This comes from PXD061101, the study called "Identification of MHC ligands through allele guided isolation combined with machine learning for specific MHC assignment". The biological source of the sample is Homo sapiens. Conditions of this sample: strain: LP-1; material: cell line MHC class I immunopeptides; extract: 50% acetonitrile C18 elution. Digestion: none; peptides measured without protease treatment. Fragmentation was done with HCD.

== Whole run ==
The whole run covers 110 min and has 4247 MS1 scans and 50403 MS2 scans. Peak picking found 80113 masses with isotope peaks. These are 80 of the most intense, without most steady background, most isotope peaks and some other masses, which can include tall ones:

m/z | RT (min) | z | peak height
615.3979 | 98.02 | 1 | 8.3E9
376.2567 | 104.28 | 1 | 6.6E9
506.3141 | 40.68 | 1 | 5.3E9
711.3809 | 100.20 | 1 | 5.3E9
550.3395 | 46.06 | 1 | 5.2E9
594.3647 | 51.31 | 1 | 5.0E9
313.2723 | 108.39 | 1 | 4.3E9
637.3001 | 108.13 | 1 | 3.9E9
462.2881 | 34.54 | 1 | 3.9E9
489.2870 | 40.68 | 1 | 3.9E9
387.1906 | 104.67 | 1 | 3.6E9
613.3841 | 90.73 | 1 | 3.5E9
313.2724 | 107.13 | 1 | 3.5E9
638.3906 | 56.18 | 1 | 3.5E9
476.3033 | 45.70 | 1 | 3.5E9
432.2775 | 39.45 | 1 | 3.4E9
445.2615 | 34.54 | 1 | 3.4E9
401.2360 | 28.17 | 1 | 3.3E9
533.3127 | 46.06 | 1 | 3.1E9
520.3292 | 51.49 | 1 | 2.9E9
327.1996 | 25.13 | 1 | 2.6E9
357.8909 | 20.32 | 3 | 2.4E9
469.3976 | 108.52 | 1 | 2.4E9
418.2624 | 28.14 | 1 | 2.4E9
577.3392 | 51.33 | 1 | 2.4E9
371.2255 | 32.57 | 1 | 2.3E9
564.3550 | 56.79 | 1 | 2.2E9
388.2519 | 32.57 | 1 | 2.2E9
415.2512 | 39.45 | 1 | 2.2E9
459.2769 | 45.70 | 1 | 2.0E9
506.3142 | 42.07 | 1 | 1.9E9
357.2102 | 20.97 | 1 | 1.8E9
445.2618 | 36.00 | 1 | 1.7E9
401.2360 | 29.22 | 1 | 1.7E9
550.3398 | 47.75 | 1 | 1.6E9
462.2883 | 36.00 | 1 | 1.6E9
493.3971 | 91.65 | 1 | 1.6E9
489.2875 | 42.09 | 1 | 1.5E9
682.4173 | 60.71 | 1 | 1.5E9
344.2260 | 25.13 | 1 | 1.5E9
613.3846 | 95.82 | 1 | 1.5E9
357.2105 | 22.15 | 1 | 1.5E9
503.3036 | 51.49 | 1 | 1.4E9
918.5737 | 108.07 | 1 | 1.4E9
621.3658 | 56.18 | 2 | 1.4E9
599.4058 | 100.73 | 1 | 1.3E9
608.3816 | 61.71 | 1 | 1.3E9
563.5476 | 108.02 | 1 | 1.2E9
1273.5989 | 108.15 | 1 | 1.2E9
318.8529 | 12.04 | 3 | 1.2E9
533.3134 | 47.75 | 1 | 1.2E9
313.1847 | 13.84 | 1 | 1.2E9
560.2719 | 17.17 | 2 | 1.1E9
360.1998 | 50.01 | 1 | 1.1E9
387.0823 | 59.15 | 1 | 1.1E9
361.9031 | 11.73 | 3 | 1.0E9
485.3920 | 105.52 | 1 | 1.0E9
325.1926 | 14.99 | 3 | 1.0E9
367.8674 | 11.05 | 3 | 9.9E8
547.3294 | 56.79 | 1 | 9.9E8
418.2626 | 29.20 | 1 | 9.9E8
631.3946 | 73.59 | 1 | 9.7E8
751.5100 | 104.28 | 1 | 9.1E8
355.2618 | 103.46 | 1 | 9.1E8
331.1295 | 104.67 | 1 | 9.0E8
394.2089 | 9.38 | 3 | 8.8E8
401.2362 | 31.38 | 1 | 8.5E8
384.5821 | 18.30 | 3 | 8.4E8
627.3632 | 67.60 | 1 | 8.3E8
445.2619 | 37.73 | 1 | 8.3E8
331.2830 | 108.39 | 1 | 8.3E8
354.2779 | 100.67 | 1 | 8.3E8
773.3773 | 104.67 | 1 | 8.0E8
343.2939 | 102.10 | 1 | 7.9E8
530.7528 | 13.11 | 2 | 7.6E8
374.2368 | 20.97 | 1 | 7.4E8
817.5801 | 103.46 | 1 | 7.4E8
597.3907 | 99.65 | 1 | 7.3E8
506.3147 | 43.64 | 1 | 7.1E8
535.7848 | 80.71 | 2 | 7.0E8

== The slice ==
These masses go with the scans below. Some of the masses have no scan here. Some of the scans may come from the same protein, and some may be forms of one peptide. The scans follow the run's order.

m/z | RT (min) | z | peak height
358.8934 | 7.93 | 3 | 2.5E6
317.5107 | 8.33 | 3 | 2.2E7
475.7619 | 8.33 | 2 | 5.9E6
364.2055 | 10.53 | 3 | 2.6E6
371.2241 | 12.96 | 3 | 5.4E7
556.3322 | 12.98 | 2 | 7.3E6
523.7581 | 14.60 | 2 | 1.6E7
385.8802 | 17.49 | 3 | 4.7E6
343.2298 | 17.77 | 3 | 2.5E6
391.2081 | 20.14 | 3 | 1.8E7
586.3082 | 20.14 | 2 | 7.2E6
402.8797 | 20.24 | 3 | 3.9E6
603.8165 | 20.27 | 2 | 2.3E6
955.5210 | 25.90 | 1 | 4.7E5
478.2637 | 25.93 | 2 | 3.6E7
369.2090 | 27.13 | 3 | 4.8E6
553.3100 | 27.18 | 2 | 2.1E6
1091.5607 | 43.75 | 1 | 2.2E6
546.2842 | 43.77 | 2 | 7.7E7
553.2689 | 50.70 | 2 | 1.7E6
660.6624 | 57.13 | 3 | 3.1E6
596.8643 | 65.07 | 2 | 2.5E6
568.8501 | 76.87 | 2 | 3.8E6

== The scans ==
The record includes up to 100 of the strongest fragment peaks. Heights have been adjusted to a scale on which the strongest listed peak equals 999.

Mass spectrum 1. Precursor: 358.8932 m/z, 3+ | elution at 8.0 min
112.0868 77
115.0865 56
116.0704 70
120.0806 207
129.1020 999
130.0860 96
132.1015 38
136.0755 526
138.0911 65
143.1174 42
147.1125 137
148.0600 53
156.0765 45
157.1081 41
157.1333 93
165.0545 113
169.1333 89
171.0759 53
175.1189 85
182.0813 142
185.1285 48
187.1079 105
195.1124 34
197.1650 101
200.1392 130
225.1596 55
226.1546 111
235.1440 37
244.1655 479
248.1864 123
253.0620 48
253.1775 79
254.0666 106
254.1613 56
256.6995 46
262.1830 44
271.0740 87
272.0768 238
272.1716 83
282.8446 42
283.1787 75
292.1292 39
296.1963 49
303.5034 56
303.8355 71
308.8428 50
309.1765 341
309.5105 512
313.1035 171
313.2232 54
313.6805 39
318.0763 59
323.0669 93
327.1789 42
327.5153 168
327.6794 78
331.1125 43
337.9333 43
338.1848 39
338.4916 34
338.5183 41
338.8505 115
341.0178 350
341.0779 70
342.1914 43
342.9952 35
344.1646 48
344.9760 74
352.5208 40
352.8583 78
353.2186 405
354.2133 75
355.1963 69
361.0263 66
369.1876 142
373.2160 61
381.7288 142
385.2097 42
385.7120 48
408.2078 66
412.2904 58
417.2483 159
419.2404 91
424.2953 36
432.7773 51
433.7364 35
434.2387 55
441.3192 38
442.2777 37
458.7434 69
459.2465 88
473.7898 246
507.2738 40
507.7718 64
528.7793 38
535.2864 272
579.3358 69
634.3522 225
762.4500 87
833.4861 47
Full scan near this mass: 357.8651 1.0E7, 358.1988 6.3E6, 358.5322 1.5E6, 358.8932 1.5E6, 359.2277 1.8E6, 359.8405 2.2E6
What each peak is: 147.1125 [y1 +K], 244.1655 [y2 +P], 535.2864 [y4 +YQ], 634.3522 [y5 +V], 762.4500 [y6 +K], 381.7288 [y6++], 833.4861 [y7 +A], 417.2483 [y7++], 473.7898 [y8++ +L], 313.2232 [b3 +KLA], 441.3192 [b4 +K], 129.1020 [y1-H2O], 130.0860 [y1-NH3], 226.1546 [y2-H2O], 354.2133 [y3-H2O], 355.1963 [y3-NH3], 373.2160 [y6-NH3++], 225.1596 [b2-NH3], 296.1963 [b3-NH3], 424.2953 [b4-NH3], 262.1830 [b5-NH3++], 353.2186 [precursor-NH3+++], 412.2904 [internal LAKV], 136.0755 [immonium Y]
Likeliest peptide: KLAKVYQPK 0.99

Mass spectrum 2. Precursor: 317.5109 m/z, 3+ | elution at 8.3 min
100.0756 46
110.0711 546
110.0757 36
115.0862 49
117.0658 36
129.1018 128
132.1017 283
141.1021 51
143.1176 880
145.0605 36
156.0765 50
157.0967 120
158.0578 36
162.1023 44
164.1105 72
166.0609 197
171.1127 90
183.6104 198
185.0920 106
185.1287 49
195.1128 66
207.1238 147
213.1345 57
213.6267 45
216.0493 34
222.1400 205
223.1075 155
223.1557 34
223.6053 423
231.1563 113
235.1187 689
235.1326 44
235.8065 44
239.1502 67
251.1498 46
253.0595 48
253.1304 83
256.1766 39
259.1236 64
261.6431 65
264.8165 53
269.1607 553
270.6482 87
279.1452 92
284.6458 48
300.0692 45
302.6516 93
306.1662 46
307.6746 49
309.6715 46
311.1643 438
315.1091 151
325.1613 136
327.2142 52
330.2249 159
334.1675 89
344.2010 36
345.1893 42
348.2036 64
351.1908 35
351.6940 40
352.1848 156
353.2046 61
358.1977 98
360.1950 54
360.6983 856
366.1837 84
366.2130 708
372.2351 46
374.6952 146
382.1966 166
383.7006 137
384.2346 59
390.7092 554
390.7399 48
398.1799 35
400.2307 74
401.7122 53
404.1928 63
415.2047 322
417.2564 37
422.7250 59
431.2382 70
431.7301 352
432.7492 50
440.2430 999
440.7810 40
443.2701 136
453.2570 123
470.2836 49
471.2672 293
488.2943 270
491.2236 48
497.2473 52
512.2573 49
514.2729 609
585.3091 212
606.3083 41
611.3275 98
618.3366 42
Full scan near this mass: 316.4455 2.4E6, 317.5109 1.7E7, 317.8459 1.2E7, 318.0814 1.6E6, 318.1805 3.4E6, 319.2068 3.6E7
What each peak is: 132.1017 [y1 +L], 269.1607 [y2 +H], 366.2130 [y3 +P], 183.6104 [y3++], 390.7092 [y7++], 440.2430 [y8++ +V], 171.1127 [b2 +AV], 327.2142 [b3 +R], 164.1105 [b3++], 384.2346 [b4 +G], 471.2672 [b5 +S], 585.3091 [b6 +N], 251.1498 [y2-H2O], 348.2036 [y3-H2O], 382.1966 [y7-NH3++], 431.2382 [y8-H2O++], 431.7301 [y8-NH3++], 453.2570 [b5-H2O], 284.6458 [b6-NH3++], 143.1176 [a2], 443.2701 [a5], 117.0658 [internal GS-CO], 145.0605 [internal GS], 207.1238 [internal PH-CO], 235.1187 [internal PH], 256.1766 [internal VR], 400.2307 [internal VRGS], 415.2047 [internal RGSN], 110.0711 [immonium H]
Likeliest peptide: AVRGSNPHL 0.99

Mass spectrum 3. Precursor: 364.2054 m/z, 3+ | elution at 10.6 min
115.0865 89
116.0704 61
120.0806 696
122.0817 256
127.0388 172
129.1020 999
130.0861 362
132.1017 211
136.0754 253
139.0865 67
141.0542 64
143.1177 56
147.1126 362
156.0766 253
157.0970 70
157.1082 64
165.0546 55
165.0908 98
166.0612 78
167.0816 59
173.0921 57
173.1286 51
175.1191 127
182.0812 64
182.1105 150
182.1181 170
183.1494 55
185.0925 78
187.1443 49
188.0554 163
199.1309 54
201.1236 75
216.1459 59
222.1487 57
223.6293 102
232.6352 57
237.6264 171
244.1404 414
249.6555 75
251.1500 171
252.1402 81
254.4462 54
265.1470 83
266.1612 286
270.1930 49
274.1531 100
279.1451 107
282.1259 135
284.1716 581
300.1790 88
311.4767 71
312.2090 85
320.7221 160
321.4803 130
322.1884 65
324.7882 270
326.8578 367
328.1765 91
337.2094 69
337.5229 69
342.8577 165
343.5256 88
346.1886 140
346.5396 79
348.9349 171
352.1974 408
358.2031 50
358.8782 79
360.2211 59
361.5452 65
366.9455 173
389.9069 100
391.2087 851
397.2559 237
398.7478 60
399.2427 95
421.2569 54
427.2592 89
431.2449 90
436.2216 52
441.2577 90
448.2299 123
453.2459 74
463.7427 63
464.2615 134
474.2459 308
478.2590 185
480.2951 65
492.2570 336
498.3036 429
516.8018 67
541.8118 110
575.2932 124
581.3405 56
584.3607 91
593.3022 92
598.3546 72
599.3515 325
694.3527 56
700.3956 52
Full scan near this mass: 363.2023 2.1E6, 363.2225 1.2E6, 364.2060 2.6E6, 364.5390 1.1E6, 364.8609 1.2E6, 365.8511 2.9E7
What each peak is: 147.1126 [y1 +K], 284.1716 [y2 +H], 397.2559 [y3 +I], 199.1309 [y3++], 498.3036 [y4 +T], 249.6555 [y4++], 599.3515 [y5 +T], 300.1790 [y5++], 700.3956 [y6 +T], 244.1404 [b2 +RS], 391.2087 [b3 +F], 492.2570 [b4 +T], 593.3022 [b5 +T], 694.3527 [b6 +T], 129.1020 [y1-H2O], 130.0861 [y1-NH3], 266.1612 [y2-H2O], 480.2951 [y4-H2O], 581.3405 [y5-H2O], 474.2459 [b4-H2O], 237.6264 [b4-H2O++], 575.2932 [b5-H2O], 463.7427 [b8-H2O++], 216.1459 [a2], 464.2615 [a4], 358.2031 [precursor-H2O+++], 352.1974 [internal TIH], 453.2459 [internal TTIH], 120.0806 [immonium F]
Likeliest peptide: RSFTTTIHK 0.99

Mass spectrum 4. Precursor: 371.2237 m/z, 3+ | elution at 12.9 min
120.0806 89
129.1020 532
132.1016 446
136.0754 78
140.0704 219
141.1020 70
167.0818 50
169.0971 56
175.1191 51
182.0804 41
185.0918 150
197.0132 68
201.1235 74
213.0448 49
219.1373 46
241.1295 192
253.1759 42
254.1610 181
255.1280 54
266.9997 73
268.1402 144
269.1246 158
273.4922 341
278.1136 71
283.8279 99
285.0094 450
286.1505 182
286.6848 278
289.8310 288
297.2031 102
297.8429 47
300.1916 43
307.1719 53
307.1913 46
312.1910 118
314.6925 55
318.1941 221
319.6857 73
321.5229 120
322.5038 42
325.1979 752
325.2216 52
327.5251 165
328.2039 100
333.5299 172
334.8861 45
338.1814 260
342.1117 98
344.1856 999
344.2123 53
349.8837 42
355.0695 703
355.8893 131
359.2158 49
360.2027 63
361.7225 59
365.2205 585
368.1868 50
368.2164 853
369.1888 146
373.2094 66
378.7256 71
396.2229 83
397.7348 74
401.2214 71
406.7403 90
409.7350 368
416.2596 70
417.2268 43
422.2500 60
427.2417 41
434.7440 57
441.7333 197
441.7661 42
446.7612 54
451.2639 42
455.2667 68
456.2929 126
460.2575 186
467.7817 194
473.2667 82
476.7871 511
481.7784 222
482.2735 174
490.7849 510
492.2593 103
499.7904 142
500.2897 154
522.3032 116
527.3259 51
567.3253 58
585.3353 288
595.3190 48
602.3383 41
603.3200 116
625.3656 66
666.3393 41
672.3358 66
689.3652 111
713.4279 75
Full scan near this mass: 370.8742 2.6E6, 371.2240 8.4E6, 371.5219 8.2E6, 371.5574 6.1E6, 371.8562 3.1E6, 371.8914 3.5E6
What each peak is: 132.1016 [y1 +L], 300.1916 [y3 +PA], 456.2929 [y4 +R], 585.3353 [y5 +E], 713.4279 [y6 +K], 286.1505 [b2 +ER], 527.3259 [b4 +IK], 406.7403 [b6++ +ER], 455.2667 [b7++ +P], 490.7849 [b8++ +A], 567.3253 [y5-H2O], 268.1402 [b2-H2O], 269.1246 [b2-NH3], 319.6857 [b5-H2O++], 397.7348 [b6-H2O++], 481.7784 [b8-H2O++], 482.2735 [b8-NH3++], 365.2205 [precursor-H2O+++]
Likeliest peptide: ERIKERPAL 0.99
Looks chimeric with: RPAPPM(ox)KGQL (3+), giving 254.1610 [b2], 325.1979 [b3], 422.2500 [b4], 666.3393 [b6], 689.3652 [y6]

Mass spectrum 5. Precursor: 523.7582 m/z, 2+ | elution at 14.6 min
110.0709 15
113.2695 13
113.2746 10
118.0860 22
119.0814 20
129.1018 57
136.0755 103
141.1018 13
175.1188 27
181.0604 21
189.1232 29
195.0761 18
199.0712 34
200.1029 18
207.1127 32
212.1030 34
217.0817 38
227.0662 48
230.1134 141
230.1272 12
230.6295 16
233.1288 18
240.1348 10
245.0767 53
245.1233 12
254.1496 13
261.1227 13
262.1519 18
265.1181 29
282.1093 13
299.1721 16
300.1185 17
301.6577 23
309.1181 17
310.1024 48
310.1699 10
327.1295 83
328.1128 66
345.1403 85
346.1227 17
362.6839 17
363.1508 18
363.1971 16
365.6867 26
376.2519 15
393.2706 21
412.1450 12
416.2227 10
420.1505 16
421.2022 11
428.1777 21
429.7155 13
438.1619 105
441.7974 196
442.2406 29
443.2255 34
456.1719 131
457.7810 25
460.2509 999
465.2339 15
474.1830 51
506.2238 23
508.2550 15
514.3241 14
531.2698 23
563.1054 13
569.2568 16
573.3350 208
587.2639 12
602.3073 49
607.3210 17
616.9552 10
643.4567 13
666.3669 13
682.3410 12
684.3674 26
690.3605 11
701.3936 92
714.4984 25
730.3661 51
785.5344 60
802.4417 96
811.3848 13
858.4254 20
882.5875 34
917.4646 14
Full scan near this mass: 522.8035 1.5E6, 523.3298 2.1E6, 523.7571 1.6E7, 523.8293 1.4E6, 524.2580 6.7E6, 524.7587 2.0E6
What each peak is: 175.1188 [y1 +R], 262.1519 [y2 +S], 363.1971 [y3 +T], 460.2509 [y4 +P], 230.6295 [y4++], 573.3350 [y5 +I], 701.3936 [y6 +Q], 802.4417 [y7 +T], 917.4646 [y8 +D], 245.0767 [b2 +ED], 346.1227 [b3 +T], 474.1830 [b4 +Q], 587.2639 [b5 +I], 245.1233 [y2-NH3], 442.2406 [y4-H2O], 443.2255 [y4-NH3], 684.3674 [y6-NH3], 227.0662 [b2-H2O], 328.1128 [b3-H2O], 456.1719 [b4-H2O], 569.2568 [b5-H2O], 217.0817 [a2], 212.1030 [internal TQ-H2O], 230.1134 [internal TQ], 327.1295 [internal DTQ-H2O], 345.1403 [internal DTQ]
Likeliest peptide: EDTQIPTSR 0.99

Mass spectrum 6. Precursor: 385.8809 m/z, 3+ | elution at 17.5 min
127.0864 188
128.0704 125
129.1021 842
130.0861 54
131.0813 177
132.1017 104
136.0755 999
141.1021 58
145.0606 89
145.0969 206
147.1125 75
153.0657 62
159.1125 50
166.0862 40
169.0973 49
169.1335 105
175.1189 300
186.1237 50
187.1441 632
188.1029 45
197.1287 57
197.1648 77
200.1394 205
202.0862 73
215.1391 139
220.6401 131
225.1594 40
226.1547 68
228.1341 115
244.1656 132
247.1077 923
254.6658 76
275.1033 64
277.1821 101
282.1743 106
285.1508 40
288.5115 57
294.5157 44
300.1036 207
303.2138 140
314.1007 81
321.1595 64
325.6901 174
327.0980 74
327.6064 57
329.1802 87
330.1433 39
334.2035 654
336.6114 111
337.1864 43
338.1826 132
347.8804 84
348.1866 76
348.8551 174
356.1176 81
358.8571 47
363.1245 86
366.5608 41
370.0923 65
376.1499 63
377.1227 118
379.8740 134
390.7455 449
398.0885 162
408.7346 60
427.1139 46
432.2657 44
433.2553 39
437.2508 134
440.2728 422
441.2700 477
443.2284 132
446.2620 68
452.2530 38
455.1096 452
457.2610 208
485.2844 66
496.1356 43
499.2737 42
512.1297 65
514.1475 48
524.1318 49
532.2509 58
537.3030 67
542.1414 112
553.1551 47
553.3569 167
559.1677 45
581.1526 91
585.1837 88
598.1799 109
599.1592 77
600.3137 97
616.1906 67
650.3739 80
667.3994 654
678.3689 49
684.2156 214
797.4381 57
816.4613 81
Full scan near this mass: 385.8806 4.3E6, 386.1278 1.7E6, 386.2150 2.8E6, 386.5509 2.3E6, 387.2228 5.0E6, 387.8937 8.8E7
What each peak is: none
Likeliest peptide: no reliable match

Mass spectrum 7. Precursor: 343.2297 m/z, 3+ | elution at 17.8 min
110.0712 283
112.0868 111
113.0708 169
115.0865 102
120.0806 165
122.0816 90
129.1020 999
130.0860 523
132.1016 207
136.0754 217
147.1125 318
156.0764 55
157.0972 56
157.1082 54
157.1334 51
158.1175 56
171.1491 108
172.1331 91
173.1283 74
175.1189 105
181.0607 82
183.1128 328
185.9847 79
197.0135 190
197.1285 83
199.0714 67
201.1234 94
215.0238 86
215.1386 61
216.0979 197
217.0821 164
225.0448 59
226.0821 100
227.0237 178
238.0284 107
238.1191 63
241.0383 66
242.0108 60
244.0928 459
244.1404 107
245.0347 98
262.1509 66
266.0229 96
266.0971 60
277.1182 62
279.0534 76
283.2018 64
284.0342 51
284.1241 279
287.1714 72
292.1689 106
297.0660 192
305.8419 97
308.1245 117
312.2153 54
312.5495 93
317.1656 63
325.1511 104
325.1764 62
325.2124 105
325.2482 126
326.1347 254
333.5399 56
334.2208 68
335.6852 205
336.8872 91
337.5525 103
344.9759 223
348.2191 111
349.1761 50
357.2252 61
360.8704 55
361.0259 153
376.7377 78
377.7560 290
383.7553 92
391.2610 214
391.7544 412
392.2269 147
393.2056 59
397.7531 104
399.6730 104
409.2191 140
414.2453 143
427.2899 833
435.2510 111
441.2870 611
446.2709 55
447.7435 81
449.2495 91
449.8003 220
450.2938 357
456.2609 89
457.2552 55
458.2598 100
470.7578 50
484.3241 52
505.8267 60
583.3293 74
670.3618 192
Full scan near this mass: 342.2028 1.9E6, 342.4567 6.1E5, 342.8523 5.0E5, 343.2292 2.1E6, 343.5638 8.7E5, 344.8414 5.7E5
What each peak is: 147.1125 [y1 +K], 173.1283 [y3++ +VV], 244.1404 [b2 +RS], 357.2252 [b3 +L], 414.2453 [b4 +G], 391.7544 [b7++ +IRV], 441.2870 [b8++ +V], 129.1020 [y1-H2O], 130.0860 [y1-NH3], 484.3241 [y4-NH3], 337.5525 [precursor-NH3+++], 112.0868 [immonium R-NH3]
Likeliest peptide: RSLGIRVVK 0.98

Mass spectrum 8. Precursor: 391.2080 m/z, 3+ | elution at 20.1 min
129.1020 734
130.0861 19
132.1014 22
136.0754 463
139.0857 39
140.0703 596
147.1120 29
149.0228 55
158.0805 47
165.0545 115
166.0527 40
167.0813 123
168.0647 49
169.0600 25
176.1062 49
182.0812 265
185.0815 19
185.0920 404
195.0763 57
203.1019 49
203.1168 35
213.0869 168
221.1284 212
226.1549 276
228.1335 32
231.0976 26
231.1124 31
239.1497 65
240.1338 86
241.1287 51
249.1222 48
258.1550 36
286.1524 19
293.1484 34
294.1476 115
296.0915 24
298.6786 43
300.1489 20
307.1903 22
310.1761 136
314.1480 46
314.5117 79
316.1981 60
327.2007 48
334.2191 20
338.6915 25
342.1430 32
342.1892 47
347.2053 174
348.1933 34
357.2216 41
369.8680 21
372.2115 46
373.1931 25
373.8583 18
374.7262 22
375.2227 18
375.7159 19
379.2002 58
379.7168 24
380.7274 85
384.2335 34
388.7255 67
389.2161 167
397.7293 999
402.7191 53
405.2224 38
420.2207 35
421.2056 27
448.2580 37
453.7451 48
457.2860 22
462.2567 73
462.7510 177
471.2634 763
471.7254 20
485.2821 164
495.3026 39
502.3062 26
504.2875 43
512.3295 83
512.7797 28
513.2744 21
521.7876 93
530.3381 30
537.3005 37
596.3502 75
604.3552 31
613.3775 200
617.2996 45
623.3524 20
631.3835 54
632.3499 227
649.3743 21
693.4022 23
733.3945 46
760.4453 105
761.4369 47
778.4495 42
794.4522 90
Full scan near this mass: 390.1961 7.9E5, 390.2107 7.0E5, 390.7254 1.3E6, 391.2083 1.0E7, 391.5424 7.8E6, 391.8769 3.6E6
What each peak is: 182.0812 [y1 +Y], 310.1761 [y2 +K], 537.3005 [y4 +VQ], 693.4022 [y5 +R], 347.2053 [y5++], 794.4522 [y6 +T], 397.7293 [y6++], 471.2634 [y7++ +F], 314.5117 [y7+++], 521.7876 [y8++ +T], 348.1933 [y8+++], 231.0976 [b2 +ET], 293.1484 [y2-NH3], 420.2207 [y3-H2O], 421.2056 [y3-NH3], 338.6915 [y5-NH3++], 388.7255 [y6-H2O++], 389.2161 [y6-NH3++], 462.2567 [y7-H2O++], 462.7510 [y7-NH3++], 512.7797 [y8-H2O++], 513.2744 [y8-NH3++], 213.0869 [b2-H2O], 617.2996 [b5-H2O], 203.1019 [a2], 221.1284 [internal TF-CO], 228.1335 [internal VQ], 231.1124 [internal TF-H2O], 249.1222 [internal TF], 258.1550 [internal TR], 357.2216 [internal TRV], 384.2335 [internal RVQ], 405.2224 [internal FTR], 485.2821 [internal TRVQ], 512.3295 [internal RVQK], 136.0754 [immonium Y]
Likeliest peptide: ETFTRVQKY 0.99

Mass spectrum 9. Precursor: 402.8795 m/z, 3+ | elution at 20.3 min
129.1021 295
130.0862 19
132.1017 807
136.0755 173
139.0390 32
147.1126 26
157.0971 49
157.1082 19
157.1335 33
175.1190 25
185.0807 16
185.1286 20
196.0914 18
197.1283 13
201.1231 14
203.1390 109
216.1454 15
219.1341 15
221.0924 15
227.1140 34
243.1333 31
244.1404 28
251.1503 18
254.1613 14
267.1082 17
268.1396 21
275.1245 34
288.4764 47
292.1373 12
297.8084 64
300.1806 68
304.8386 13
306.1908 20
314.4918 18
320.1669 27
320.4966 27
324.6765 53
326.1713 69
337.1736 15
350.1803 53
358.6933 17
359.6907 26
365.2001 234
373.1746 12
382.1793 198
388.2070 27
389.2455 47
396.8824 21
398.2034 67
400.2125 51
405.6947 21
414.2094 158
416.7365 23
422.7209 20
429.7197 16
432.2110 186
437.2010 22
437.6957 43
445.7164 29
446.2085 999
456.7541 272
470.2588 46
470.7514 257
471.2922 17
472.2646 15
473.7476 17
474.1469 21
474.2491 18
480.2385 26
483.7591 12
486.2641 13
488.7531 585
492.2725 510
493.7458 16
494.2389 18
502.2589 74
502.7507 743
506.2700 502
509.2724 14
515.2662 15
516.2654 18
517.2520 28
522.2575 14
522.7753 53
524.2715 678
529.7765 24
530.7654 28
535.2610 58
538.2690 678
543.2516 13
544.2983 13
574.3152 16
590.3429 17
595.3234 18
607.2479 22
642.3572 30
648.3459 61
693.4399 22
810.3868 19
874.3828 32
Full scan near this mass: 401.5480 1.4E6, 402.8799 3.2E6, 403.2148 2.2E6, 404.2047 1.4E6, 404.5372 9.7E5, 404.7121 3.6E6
What each peak is: 132.1017 [y1 +L], 203.1390 [y2 +A], 244.1404 [b2 +SR], 196.0914 [b3++ +M(ox)], 607.2479 [b5 +SE], 382.1793 [b6++ +R], 446.2085 [b7++ +Q], 502.7507 [b8++ +L], 538.2690 [b9++ +A], 185.1286 [y2-H2O], 227.1140 [b2-NH3], 414.2094 [b4-CH4SO], 543.2516 [b5-CH4SO], 373.1746 [b6-H2O++], 874.3828 [b7-NH3], 437.2010 [b7-H2O++], 437.6957 [b7-NH3++], 493.7458 [b8-H2O++], 494.2389 [b8-NH3++], 216.1454 [a2]
Likeliest peptide: SRM(ox)SERQLAL 0.99

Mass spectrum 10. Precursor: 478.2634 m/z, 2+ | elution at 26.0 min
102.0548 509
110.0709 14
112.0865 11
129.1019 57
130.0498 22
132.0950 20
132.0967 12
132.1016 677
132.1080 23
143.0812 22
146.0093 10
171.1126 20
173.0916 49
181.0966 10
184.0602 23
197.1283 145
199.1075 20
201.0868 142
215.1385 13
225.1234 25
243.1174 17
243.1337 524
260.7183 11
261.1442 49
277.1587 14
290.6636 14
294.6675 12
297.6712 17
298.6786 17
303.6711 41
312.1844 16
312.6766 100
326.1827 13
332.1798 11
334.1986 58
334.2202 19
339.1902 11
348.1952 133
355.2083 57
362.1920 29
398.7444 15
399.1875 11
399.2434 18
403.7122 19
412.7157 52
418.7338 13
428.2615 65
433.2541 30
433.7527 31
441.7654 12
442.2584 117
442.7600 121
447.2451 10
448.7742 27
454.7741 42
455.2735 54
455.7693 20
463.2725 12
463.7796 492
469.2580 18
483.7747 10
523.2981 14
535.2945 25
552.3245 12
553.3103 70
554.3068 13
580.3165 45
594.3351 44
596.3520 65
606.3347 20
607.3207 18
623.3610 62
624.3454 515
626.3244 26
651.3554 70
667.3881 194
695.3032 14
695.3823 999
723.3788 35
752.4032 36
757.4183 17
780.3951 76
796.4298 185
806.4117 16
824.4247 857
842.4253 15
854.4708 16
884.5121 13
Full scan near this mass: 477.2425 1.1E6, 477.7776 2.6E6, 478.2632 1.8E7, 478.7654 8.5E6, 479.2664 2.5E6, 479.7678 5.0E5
What each peak is: 132.1016 [y1 +L], 261.1442 [y2 +E], 332.1798 [y3 +A], 757.4183 [y7], 854.4708 [y8 +P], 199.1075 [b2 +TP], 355.2083 [b3 +R], 553.3103 [b5 +PT], 277.1587 [b5++], 624.3454 [b6 +A], 312.6766 [b6++], 695.3823 [b7 +A], 348.1952 [b7++], 824.4247 [b8 +E], 412.7157 [b8++], 243.1337 [y2-H2O], 418.7338 [y8-H2O++], 181.0966 [b2-H2O], 535.2945 [b5-H2O], 606.3347 [b6-H2O], 607.3207 [b6-NH3], 303.6711 [b6-H2O++], 339.1902 [b7-H2O++], 806.4117 [b8-H2O], 403.7122 [b8-H2O++], 171.1126 [a2], 596.3520 [a6], 667.3881 [a7], 796.4298 [a8], 469.2580 [precursor-H2O++], 143.0812 [internal AA], 173.0916 [internal TA], 201.0868 [internal AE], 523.2981 [internal PRPTA], 594.3351 [internal PRPTAA], 102.0548 [immonium E], 112.0865 [immonium R-NH3]
Likeliest peptide: TPRPTAAEL 0.99

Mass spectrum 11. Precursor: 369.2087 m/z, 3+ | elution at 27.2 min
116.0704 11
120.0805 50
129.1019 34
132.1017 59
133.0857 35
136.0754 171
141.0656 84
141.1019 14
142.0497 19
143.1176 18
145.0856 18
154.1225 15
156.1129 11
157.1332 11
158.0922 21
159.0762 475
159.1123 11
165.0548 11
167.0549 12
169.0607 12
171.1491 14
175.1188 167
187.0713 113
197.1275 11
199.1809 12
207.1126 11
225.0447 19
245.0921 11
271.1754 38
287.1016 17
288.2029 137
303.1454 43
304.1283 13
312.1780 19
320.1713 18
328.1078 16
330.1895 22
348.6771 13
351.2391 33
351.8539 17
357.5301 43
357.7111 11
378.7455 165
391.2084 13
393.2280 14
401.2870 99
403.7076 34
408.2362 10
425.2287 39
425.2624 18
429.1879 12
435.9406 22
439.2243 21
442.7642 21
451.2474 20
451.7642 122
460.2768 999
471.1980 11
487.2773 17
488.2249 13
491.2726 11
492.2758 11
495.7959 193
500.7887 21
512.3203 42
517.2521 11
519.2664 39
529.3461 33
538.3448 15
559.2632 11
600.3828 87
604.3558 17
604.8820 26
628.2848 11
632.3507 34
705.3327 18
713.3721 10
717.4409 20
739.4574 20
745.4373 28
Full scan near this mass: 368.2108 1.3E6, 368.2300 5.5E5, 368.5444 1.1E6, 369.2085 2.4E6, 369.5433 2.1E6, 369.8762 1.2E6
What each peak is: 175.1188 [y1 +R], 288.2029 [y2 +L], 401.2870 [y3 +I], 529.3461 [y4 +Q], 600.3828 [y5 +A], 378.7455 [y6++ +R], 460.2768 [y7++ +Y], 495.7959 [y8++ +A], 187.0713 [b2 +DA], 705.3327 [b6], 158.0922 [y1-NH3], 271.1754 [y2-NH3], 512.3203 [y4-NH3], 739.4574 [y6-NH3], 451.7642 [y7-NH3++], 487.2773 [y8-NH3++], 169.0607 [b2-H2O], 488.2249 [b4-H2O], 559.2632 [b5-H2O], 159.0762 [a2], 320.1713 [internal YR], 391.2084 [internal AYR], 519.2664 [internal YRAQ], 136.0754 [immonium Y]
Likeliest peptide: DAYRAQILR 0.99

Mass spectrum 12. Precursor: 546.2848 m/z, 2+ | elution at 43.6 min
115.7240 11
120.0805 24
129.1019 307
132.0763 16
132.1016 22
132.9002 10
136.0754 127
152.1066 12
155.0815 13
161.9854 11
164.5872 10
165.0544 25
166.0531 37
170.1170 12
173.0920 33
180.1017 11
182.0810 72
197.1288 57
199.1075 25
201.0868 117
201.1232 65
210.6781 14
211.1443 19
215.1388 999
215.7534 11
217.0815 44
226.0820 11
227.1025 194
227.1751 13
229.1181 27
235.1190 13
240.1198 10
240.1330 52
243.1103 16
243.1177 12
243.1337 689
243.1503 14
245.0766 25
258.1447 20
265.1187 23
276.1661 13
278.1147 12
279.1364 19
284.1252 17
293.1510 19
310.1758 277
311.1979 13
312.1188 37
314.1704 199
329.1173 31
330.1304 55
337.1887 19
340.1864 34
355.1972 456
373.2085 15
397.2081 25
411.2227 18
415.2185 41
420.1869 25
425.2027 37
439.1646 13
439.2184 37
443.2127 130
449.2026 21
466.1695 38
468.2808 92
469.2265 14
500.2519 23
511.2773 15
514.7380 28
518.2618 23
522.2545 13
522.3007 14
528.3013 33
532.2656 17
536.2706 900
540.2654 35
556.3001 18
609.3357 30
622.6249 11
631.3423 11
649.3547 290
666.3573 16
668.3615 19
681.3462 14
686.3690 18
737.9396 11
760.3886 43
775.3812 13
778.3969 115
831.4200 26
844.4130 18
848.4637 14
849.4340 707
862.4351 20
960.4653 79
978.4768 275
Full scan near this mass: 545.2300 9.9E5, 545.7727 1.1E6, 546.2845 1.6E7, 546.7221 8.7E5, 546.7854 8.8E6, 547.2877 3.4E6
What each peak is: 182.0810 [y1 +Y], 310.1758 [y2 +K], 439.2184 [y3 +E], 536.2706 [y4 +P], 649.3547 [y5 +L], 778.3969 [y6 +E], 849.4340 [y7 +A], 978.4768 [y8 +E], 243.1337 [b2 +LE], 314.1704 [b3 +A], 443.2127 [b4 +E], 556.3001 [b5 +L], 293.1510 [y2-NH3], 518.2618 [y4-H2O], 631.3423 [y5-H2O], 760.3886 [y6-H2O], 831.4200 [y7-H2O], 960.4653 [y8-H2O], 425.2027 [b4-H2O], 215.1388 [a2], 415.2185 [a4], 528.3013 [a5], 173.0920 [internal EA-CO], 199.1075 [internal PE-CO], 201.0868 [internal EA], 211.1443 [internal LP], 227.1025 [internal PE], 240.1330 [internal EK-H2O], 258.1447 [internal EK], 312.1188 [internal EAE-H2O], 330.1304 [internal EAE], 337.1887 [internal PEK-H2O], 340.1864 [internal ELP], 355.1972 [internal PEK], 411.2227 [internal AELP], 468.2808 [internal LPEK], 469.2265 [internal ELPE], 136.0754 [immonium Y]
Likeliest peptide: LEAELPEKY 0.99

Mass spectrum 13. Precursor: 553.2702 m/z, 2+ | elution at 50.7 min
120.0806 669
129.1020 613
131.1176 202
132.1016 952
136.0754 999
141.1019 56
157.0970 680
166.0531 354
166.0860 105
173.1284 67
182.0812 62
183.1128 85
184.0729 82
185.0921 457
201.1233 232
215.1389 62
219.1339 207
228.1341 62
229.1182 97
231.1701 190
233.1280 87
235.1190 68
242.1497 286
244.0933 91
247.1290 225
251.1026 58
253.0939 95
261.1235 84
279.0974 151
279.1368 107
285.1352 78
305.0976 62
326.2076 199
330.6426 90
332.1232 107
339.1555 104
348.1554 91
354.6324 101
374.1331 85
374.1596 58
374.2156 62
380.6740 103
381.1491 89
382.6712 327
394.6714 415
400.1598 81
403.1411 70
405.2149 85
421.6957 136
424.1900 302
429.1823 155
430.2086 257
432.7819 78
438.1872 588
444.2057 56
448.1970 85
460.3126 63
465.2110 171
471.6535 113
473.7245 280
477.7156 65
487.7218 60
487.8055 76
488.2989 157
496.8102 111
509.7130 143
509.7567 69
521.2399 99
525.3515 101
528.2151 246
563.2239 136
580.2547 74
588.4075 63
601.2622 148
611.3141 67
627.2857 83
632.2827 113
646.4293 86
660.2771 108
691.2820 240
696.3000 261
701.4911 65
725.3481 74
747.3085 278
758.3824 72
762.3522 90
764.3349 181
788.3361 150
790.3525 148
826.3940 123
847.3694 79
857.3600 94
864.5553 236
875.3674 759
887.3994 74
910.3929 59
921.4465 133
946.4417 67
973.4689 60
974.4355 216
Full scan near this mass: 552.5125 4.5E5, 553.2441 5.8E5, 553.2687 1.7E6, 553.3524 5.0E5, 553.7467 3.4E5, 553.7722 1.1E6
What each peak is: 132.1016 [y1 +L], 231.1701 [y2 +V], 611.3141 [y5 +HDQ], 758.3824 [y6 +F], 921.4465 [y7 +Y], 509.7567 [y8++ +P], 185.0921 [b2 +SP], 348.1554 [b3 +Y], 632.2827 [b5 +FH], 747.3085 [b6 +D], 374.1596 [b6++], 875.3674 [b7 +Q], 438.1872 [b7++], 974.4355 [b8 +V], 487.7218 [b8++], 857.3600 [b7-H2O], 429.1823 [b7-H2O++], 157.0970 [a2], 847.3694 [a7], 946.4417 [a8], 381.1491 [internal HDQ], 400.1598 [internal FHD], 448.1970 [internal YFH], 563.2239 [internal YFHD], 660.2771 [internal PYFHD], 788.3361 [internal PYFHDQ], 120.0806 [immonium F], 136.0754 [immonium Y]
Likeliest peptide: SPYFHDQVL 0.99

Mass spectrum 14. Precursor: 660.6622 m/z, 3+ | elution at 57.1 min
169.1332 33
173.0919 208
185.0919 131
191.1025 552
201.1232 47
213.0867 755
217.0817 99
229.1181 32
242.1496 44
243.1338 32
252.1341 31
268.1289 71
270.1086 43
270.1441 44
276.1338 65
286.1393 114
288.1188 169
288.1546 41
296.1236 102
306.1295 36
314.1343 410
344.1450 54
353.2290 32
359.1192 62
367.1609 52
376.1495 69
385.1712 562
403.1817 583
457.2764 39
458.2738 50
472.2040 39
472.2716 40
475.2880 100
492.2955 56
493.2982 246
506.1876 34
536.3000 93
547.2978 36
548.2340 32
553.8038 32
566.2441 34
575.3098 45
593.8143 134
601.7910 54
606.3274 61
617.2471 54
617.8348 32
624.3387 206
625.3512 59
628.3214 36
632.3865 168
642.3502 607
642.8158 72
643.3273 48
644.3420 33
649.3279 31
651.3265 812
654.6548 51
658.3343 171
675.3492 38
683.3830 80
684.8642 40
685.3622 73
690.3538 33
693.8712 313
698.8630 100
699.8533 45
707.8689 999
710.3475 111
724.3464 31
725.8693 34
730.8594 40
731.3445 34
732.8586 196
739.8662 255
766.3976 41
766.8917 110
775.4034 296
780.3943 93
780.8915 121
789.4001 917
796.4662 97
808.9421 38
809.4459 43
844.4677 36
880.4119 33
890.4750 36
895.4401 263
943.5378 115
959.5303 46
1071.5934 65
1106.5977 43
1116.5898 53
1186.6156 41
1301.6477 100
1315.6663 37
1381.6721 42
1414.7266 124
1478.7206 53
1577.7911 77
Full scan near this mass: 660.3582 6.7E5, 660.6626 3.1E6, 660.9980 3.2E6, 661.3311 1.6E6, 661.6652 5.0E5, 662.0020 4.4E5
What each peak is: 191.1025 [y2 +TA], 306.1295 [y3 +D], 403.1817 [y4 +P], 566.2441 [y5 +Y], 353.2290 [b3 +VPR], 683.3830 [b6 +KSD], 796.4662 [b7 +L], 943.5378 [b8 +F], 472.2716 [b8++], 1071.5934 [b9 +Q], 536.3000 [b9++], 1186.6156 [b10 +D], 593.8143 [b10++], 1301.6477 [b11 +D], 651.3265 [b11++], 1414.7266 [b12 +L], 707.8689 [b12++], 1577.7911 [b13 +Y], 789.4001 [b13++], 895.4401 [b15++ +PD], 173.0919 [y2-H2O], 288.1188 [y3-H2O], 385.1712 [y4-H2O], 548.2340 [y5-H2O], 642.8158 [b11-NH3++], 698.8630 [b12-H2O++], 780.3943 [b13-H2O++], 780.8915 [b13-NH3++], 169.1332 [a2], 654.6548 [precursor-H2O+++], 185.0919 [internal PD-CO], 201.1232 [internal DL-CO], 213.0867 [internal PD], 217.0817 [internal DT], 229.1181 [internal DL], 276.1338 [internal FQ], 296.1236 [internal PDT-H2O], 314.1343 [internal PDT], 344.1450 [internal DDL], 359.1192 [internal QDD], 376.1495 [internal YPD], 472.2040 [internal QDDL], 506.1876 [internal FQDD]
Likeliest peptide: VPRKSDLFQDDLYPDTA 0.99

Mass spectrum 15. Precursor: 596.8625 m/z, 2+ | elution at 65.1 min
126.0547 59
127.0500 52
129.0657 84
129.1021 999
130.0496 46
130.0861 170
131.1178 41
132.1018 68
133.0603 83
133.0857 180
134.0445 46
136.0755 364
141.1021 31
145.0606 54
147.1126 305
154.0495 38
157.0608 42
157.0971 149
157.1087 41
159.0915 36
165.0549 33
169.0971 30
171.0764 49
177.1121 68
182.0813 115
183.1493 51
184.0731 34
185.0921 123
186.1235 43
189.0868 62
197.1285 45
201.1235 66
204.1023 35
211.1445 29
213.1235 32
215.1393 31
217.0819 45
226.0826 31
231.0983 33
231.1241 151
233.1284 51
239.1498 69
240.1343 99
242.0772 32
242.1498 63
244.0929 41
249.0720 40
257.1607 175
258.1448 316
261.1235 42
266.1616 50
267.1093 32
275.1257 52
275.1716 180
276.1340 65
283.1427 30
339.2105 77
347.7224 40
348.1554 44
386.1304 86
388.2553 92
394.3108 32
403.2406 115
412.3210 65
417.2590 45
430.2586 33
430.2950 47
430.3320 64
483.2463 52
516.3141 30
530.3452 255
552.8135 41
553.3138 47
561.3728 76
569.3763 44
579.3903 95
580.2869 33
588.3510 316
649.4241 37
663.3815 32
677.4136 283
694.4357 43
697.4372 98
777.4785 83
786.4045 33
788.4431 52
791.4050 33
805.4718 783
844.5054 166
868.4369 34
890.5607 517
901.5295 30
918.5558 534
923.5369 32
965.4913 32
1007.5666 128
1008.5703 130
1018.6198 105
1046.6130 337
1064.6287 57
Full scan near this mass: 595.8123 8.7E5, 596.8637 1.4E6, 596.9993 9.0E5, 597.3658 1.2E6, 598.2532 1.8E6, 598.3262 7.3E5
What each peak is: 147.1126 [y1 +K], 275.1716 [y2 +Q], 388.2553 [y3 +I], 516.3141 [y4 +Q], 663.3815 [y5 +F], 923.5369 [y7 +FL], 417.2590 [b3 +RLF], 530.3452 [b4 +L], 677.4136 [b5 +F], 339.2105 [b5++], 805.4718 [b6 +Q], 403.2406 [b6++], 918.5558 [b7 +I], 1046.6130 [b8 +Q], 129.1021 [y1-H2O], 130.0861 [y1-NH3], 258.1448 [y2-NH3], 257.1607 [b4-NH3++], 788.4431 [b6-NH3], 901.5295 [b7-NH3], 777.4785 [a6], 890.5607 [a7], 1018.6198 [a8], 588.3510 [precursor-NH3++]
Likeliest peptide: RLFLFQIQK 0.99

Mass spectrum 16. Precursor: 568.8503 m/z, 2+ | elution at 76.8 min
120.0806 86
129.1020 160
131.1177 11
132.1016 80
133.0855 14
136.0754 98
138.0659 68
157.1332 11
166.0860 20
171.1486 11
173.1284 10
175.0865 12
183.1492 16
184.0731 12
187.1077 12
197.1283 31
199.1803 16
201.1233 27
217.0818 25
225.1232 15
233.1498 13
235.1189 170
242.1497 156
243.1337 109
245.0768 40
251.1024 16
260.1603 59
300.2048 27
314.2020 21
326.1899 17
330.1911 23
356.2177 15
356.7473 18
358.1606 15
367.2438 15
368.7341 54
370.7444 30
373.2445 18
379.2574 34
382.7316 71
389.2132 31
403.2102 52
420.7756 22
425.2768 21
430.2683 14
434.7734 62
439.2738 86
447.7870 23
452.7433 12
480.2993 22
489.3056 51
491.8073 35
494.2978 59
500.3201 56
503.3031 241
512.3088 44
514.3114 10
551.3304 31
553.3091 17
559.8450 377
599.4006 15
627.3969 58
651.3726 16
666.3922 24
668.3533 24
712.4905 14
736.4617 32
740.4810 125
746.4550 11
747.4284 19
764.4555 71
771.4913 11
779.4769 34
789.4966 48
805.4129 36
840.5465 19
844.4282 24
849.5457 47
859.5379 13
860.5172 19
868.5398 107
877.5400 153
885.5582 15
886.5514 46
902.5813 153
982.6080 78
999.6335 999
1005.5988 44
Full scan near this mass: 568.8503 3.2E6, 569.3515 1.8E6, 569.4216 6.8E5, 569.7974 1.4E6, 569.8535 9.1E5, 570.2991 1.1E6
What each peak is: 132.1016 [y1 +L], 260.1603 [y2 +Q], 373.2445 [y3 +L], 789.4966 [y6 +RFI], 902.5813 [y7 +L], 999.6335 [y8 +P], 500.3201 [y8++], 235.1189 [b2 +HP], 651.3726 [b5 +LRF], 326.1899 [b5++], 764.4555 [b6 +I], 382.7316 [b6++], 877.5400 [b7 +L], 439.2738 [b7++], 1005.5988 [b8 +Q], 503.3031 [b8++], 242.1497 [y2-H2O], 243.1337 [y2-NH3], 356.2177 [y3-NH3], 885.5582 [y7-NH3], 982.6080 [y8-NH3], 491.8073 [y8-NH3++], 330.1911 [b3-H2O], 747.4284 [b6-NH3], 860.5172 [b7-NH3], 430.2683 [b7-H2O++], 494.2978 [b8-H2O++], 736.4617 [a6], 849.5457 [a7], 559.8450 [precursor-H2O++], 367.2438 [internal PLR], 514.3114 [internal PLRF], 627.3969 [internal PLRFI], 740.4810 [internal PLRFIL], 120.0806 [immonium F]
Likeliest peptide: HPLRFILQL 0.99

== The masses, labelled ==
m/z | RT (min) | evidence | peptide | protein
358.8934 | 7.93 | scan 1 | KLAKVYQPK | FAM98A
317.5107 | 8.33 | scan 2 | AVRGSNPHL | ESYT1
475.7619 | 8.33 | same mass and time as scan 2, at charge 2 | AVRGSNPHL | ESYT1
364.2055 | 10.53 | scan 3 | RSFTTTIHK | MAD2L1
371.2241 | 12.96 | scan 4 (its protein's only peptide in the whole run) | ERIKERPAL | MFAP3 (rests on one peptide)
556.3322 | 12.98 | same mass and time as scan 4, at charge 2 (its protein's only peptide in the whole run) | ERIKERPAL | MFAP3 (rests on one peptide)
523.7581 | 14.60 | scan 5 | EDTQIPTSR | AFG2A
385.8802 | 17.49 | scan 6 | unknown | -
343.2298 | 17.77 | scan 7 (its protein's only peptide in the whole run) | RSLGIRVVK | MRPL11 (rests on one peptide)
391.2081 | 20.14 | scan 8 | ETFTRVQKY | MAD2L1
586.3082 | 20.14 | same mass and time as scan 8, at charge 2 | ETFTRVQKY | MAD2L1
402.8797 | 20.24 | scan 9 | SRM(ox)SERQLAL | CORO1B (or a close relative)
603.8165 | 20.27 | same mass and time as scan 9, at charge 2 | SRM(ox)SERQLAL | CORO1B (or a close relative)
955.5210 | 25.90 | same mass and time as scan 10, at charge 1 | TPRPTAAEL | ESYT1
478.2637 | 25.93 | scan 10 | TPRPTAAEL | ESYT1
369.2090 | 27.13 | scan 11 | DAYRAQILR | FIGNL1
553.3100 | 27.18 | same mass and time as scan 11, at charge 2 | DAYRAQILR | FIGNL1
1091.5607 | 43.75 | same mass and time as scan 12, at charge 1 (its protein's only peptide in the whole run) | LEAELPEKY | PKP2 (rests on one peptide)
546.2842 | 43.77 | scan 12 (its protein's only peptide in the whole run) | LEAELPEKY | PKP2 (rests on one peptide)
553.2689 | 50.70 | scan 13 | SPYFHDQVL | ZBTB22
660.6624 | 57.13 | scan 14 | VPRKSDLFQDDLYPDTA | CORO1B (or a close relative)
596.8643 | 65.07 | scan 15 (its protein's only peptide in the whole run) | RLFLFQIQK | ZFTRAF1 (rests on one peptide)
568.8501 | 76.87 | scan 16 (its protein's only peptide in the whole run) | HPLRFILQL | EBP (rests on one peptide)

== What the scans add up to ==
- Scans 2 and 10: 2 peptides of Extended synaptotagmin-1 (ESYT1, Q9BSJ8). These scans cover residues 168-176 and 769-777 of its 1104 residues.
- Scans 3 and 8: 2 peptides of Mitotic spindle assembly checkpoint protein MAD2A (MAD2L1, Q13257). These scans cover residues 41-49 and 184-192 of its 205 residues.
- Scans 9 and 14: 2 peptides of Coronin-1B (CORO1B, Q9BR76). These scans cover residues 240-249 and 352-368 of its 489 residues. Each could also come from a close relative.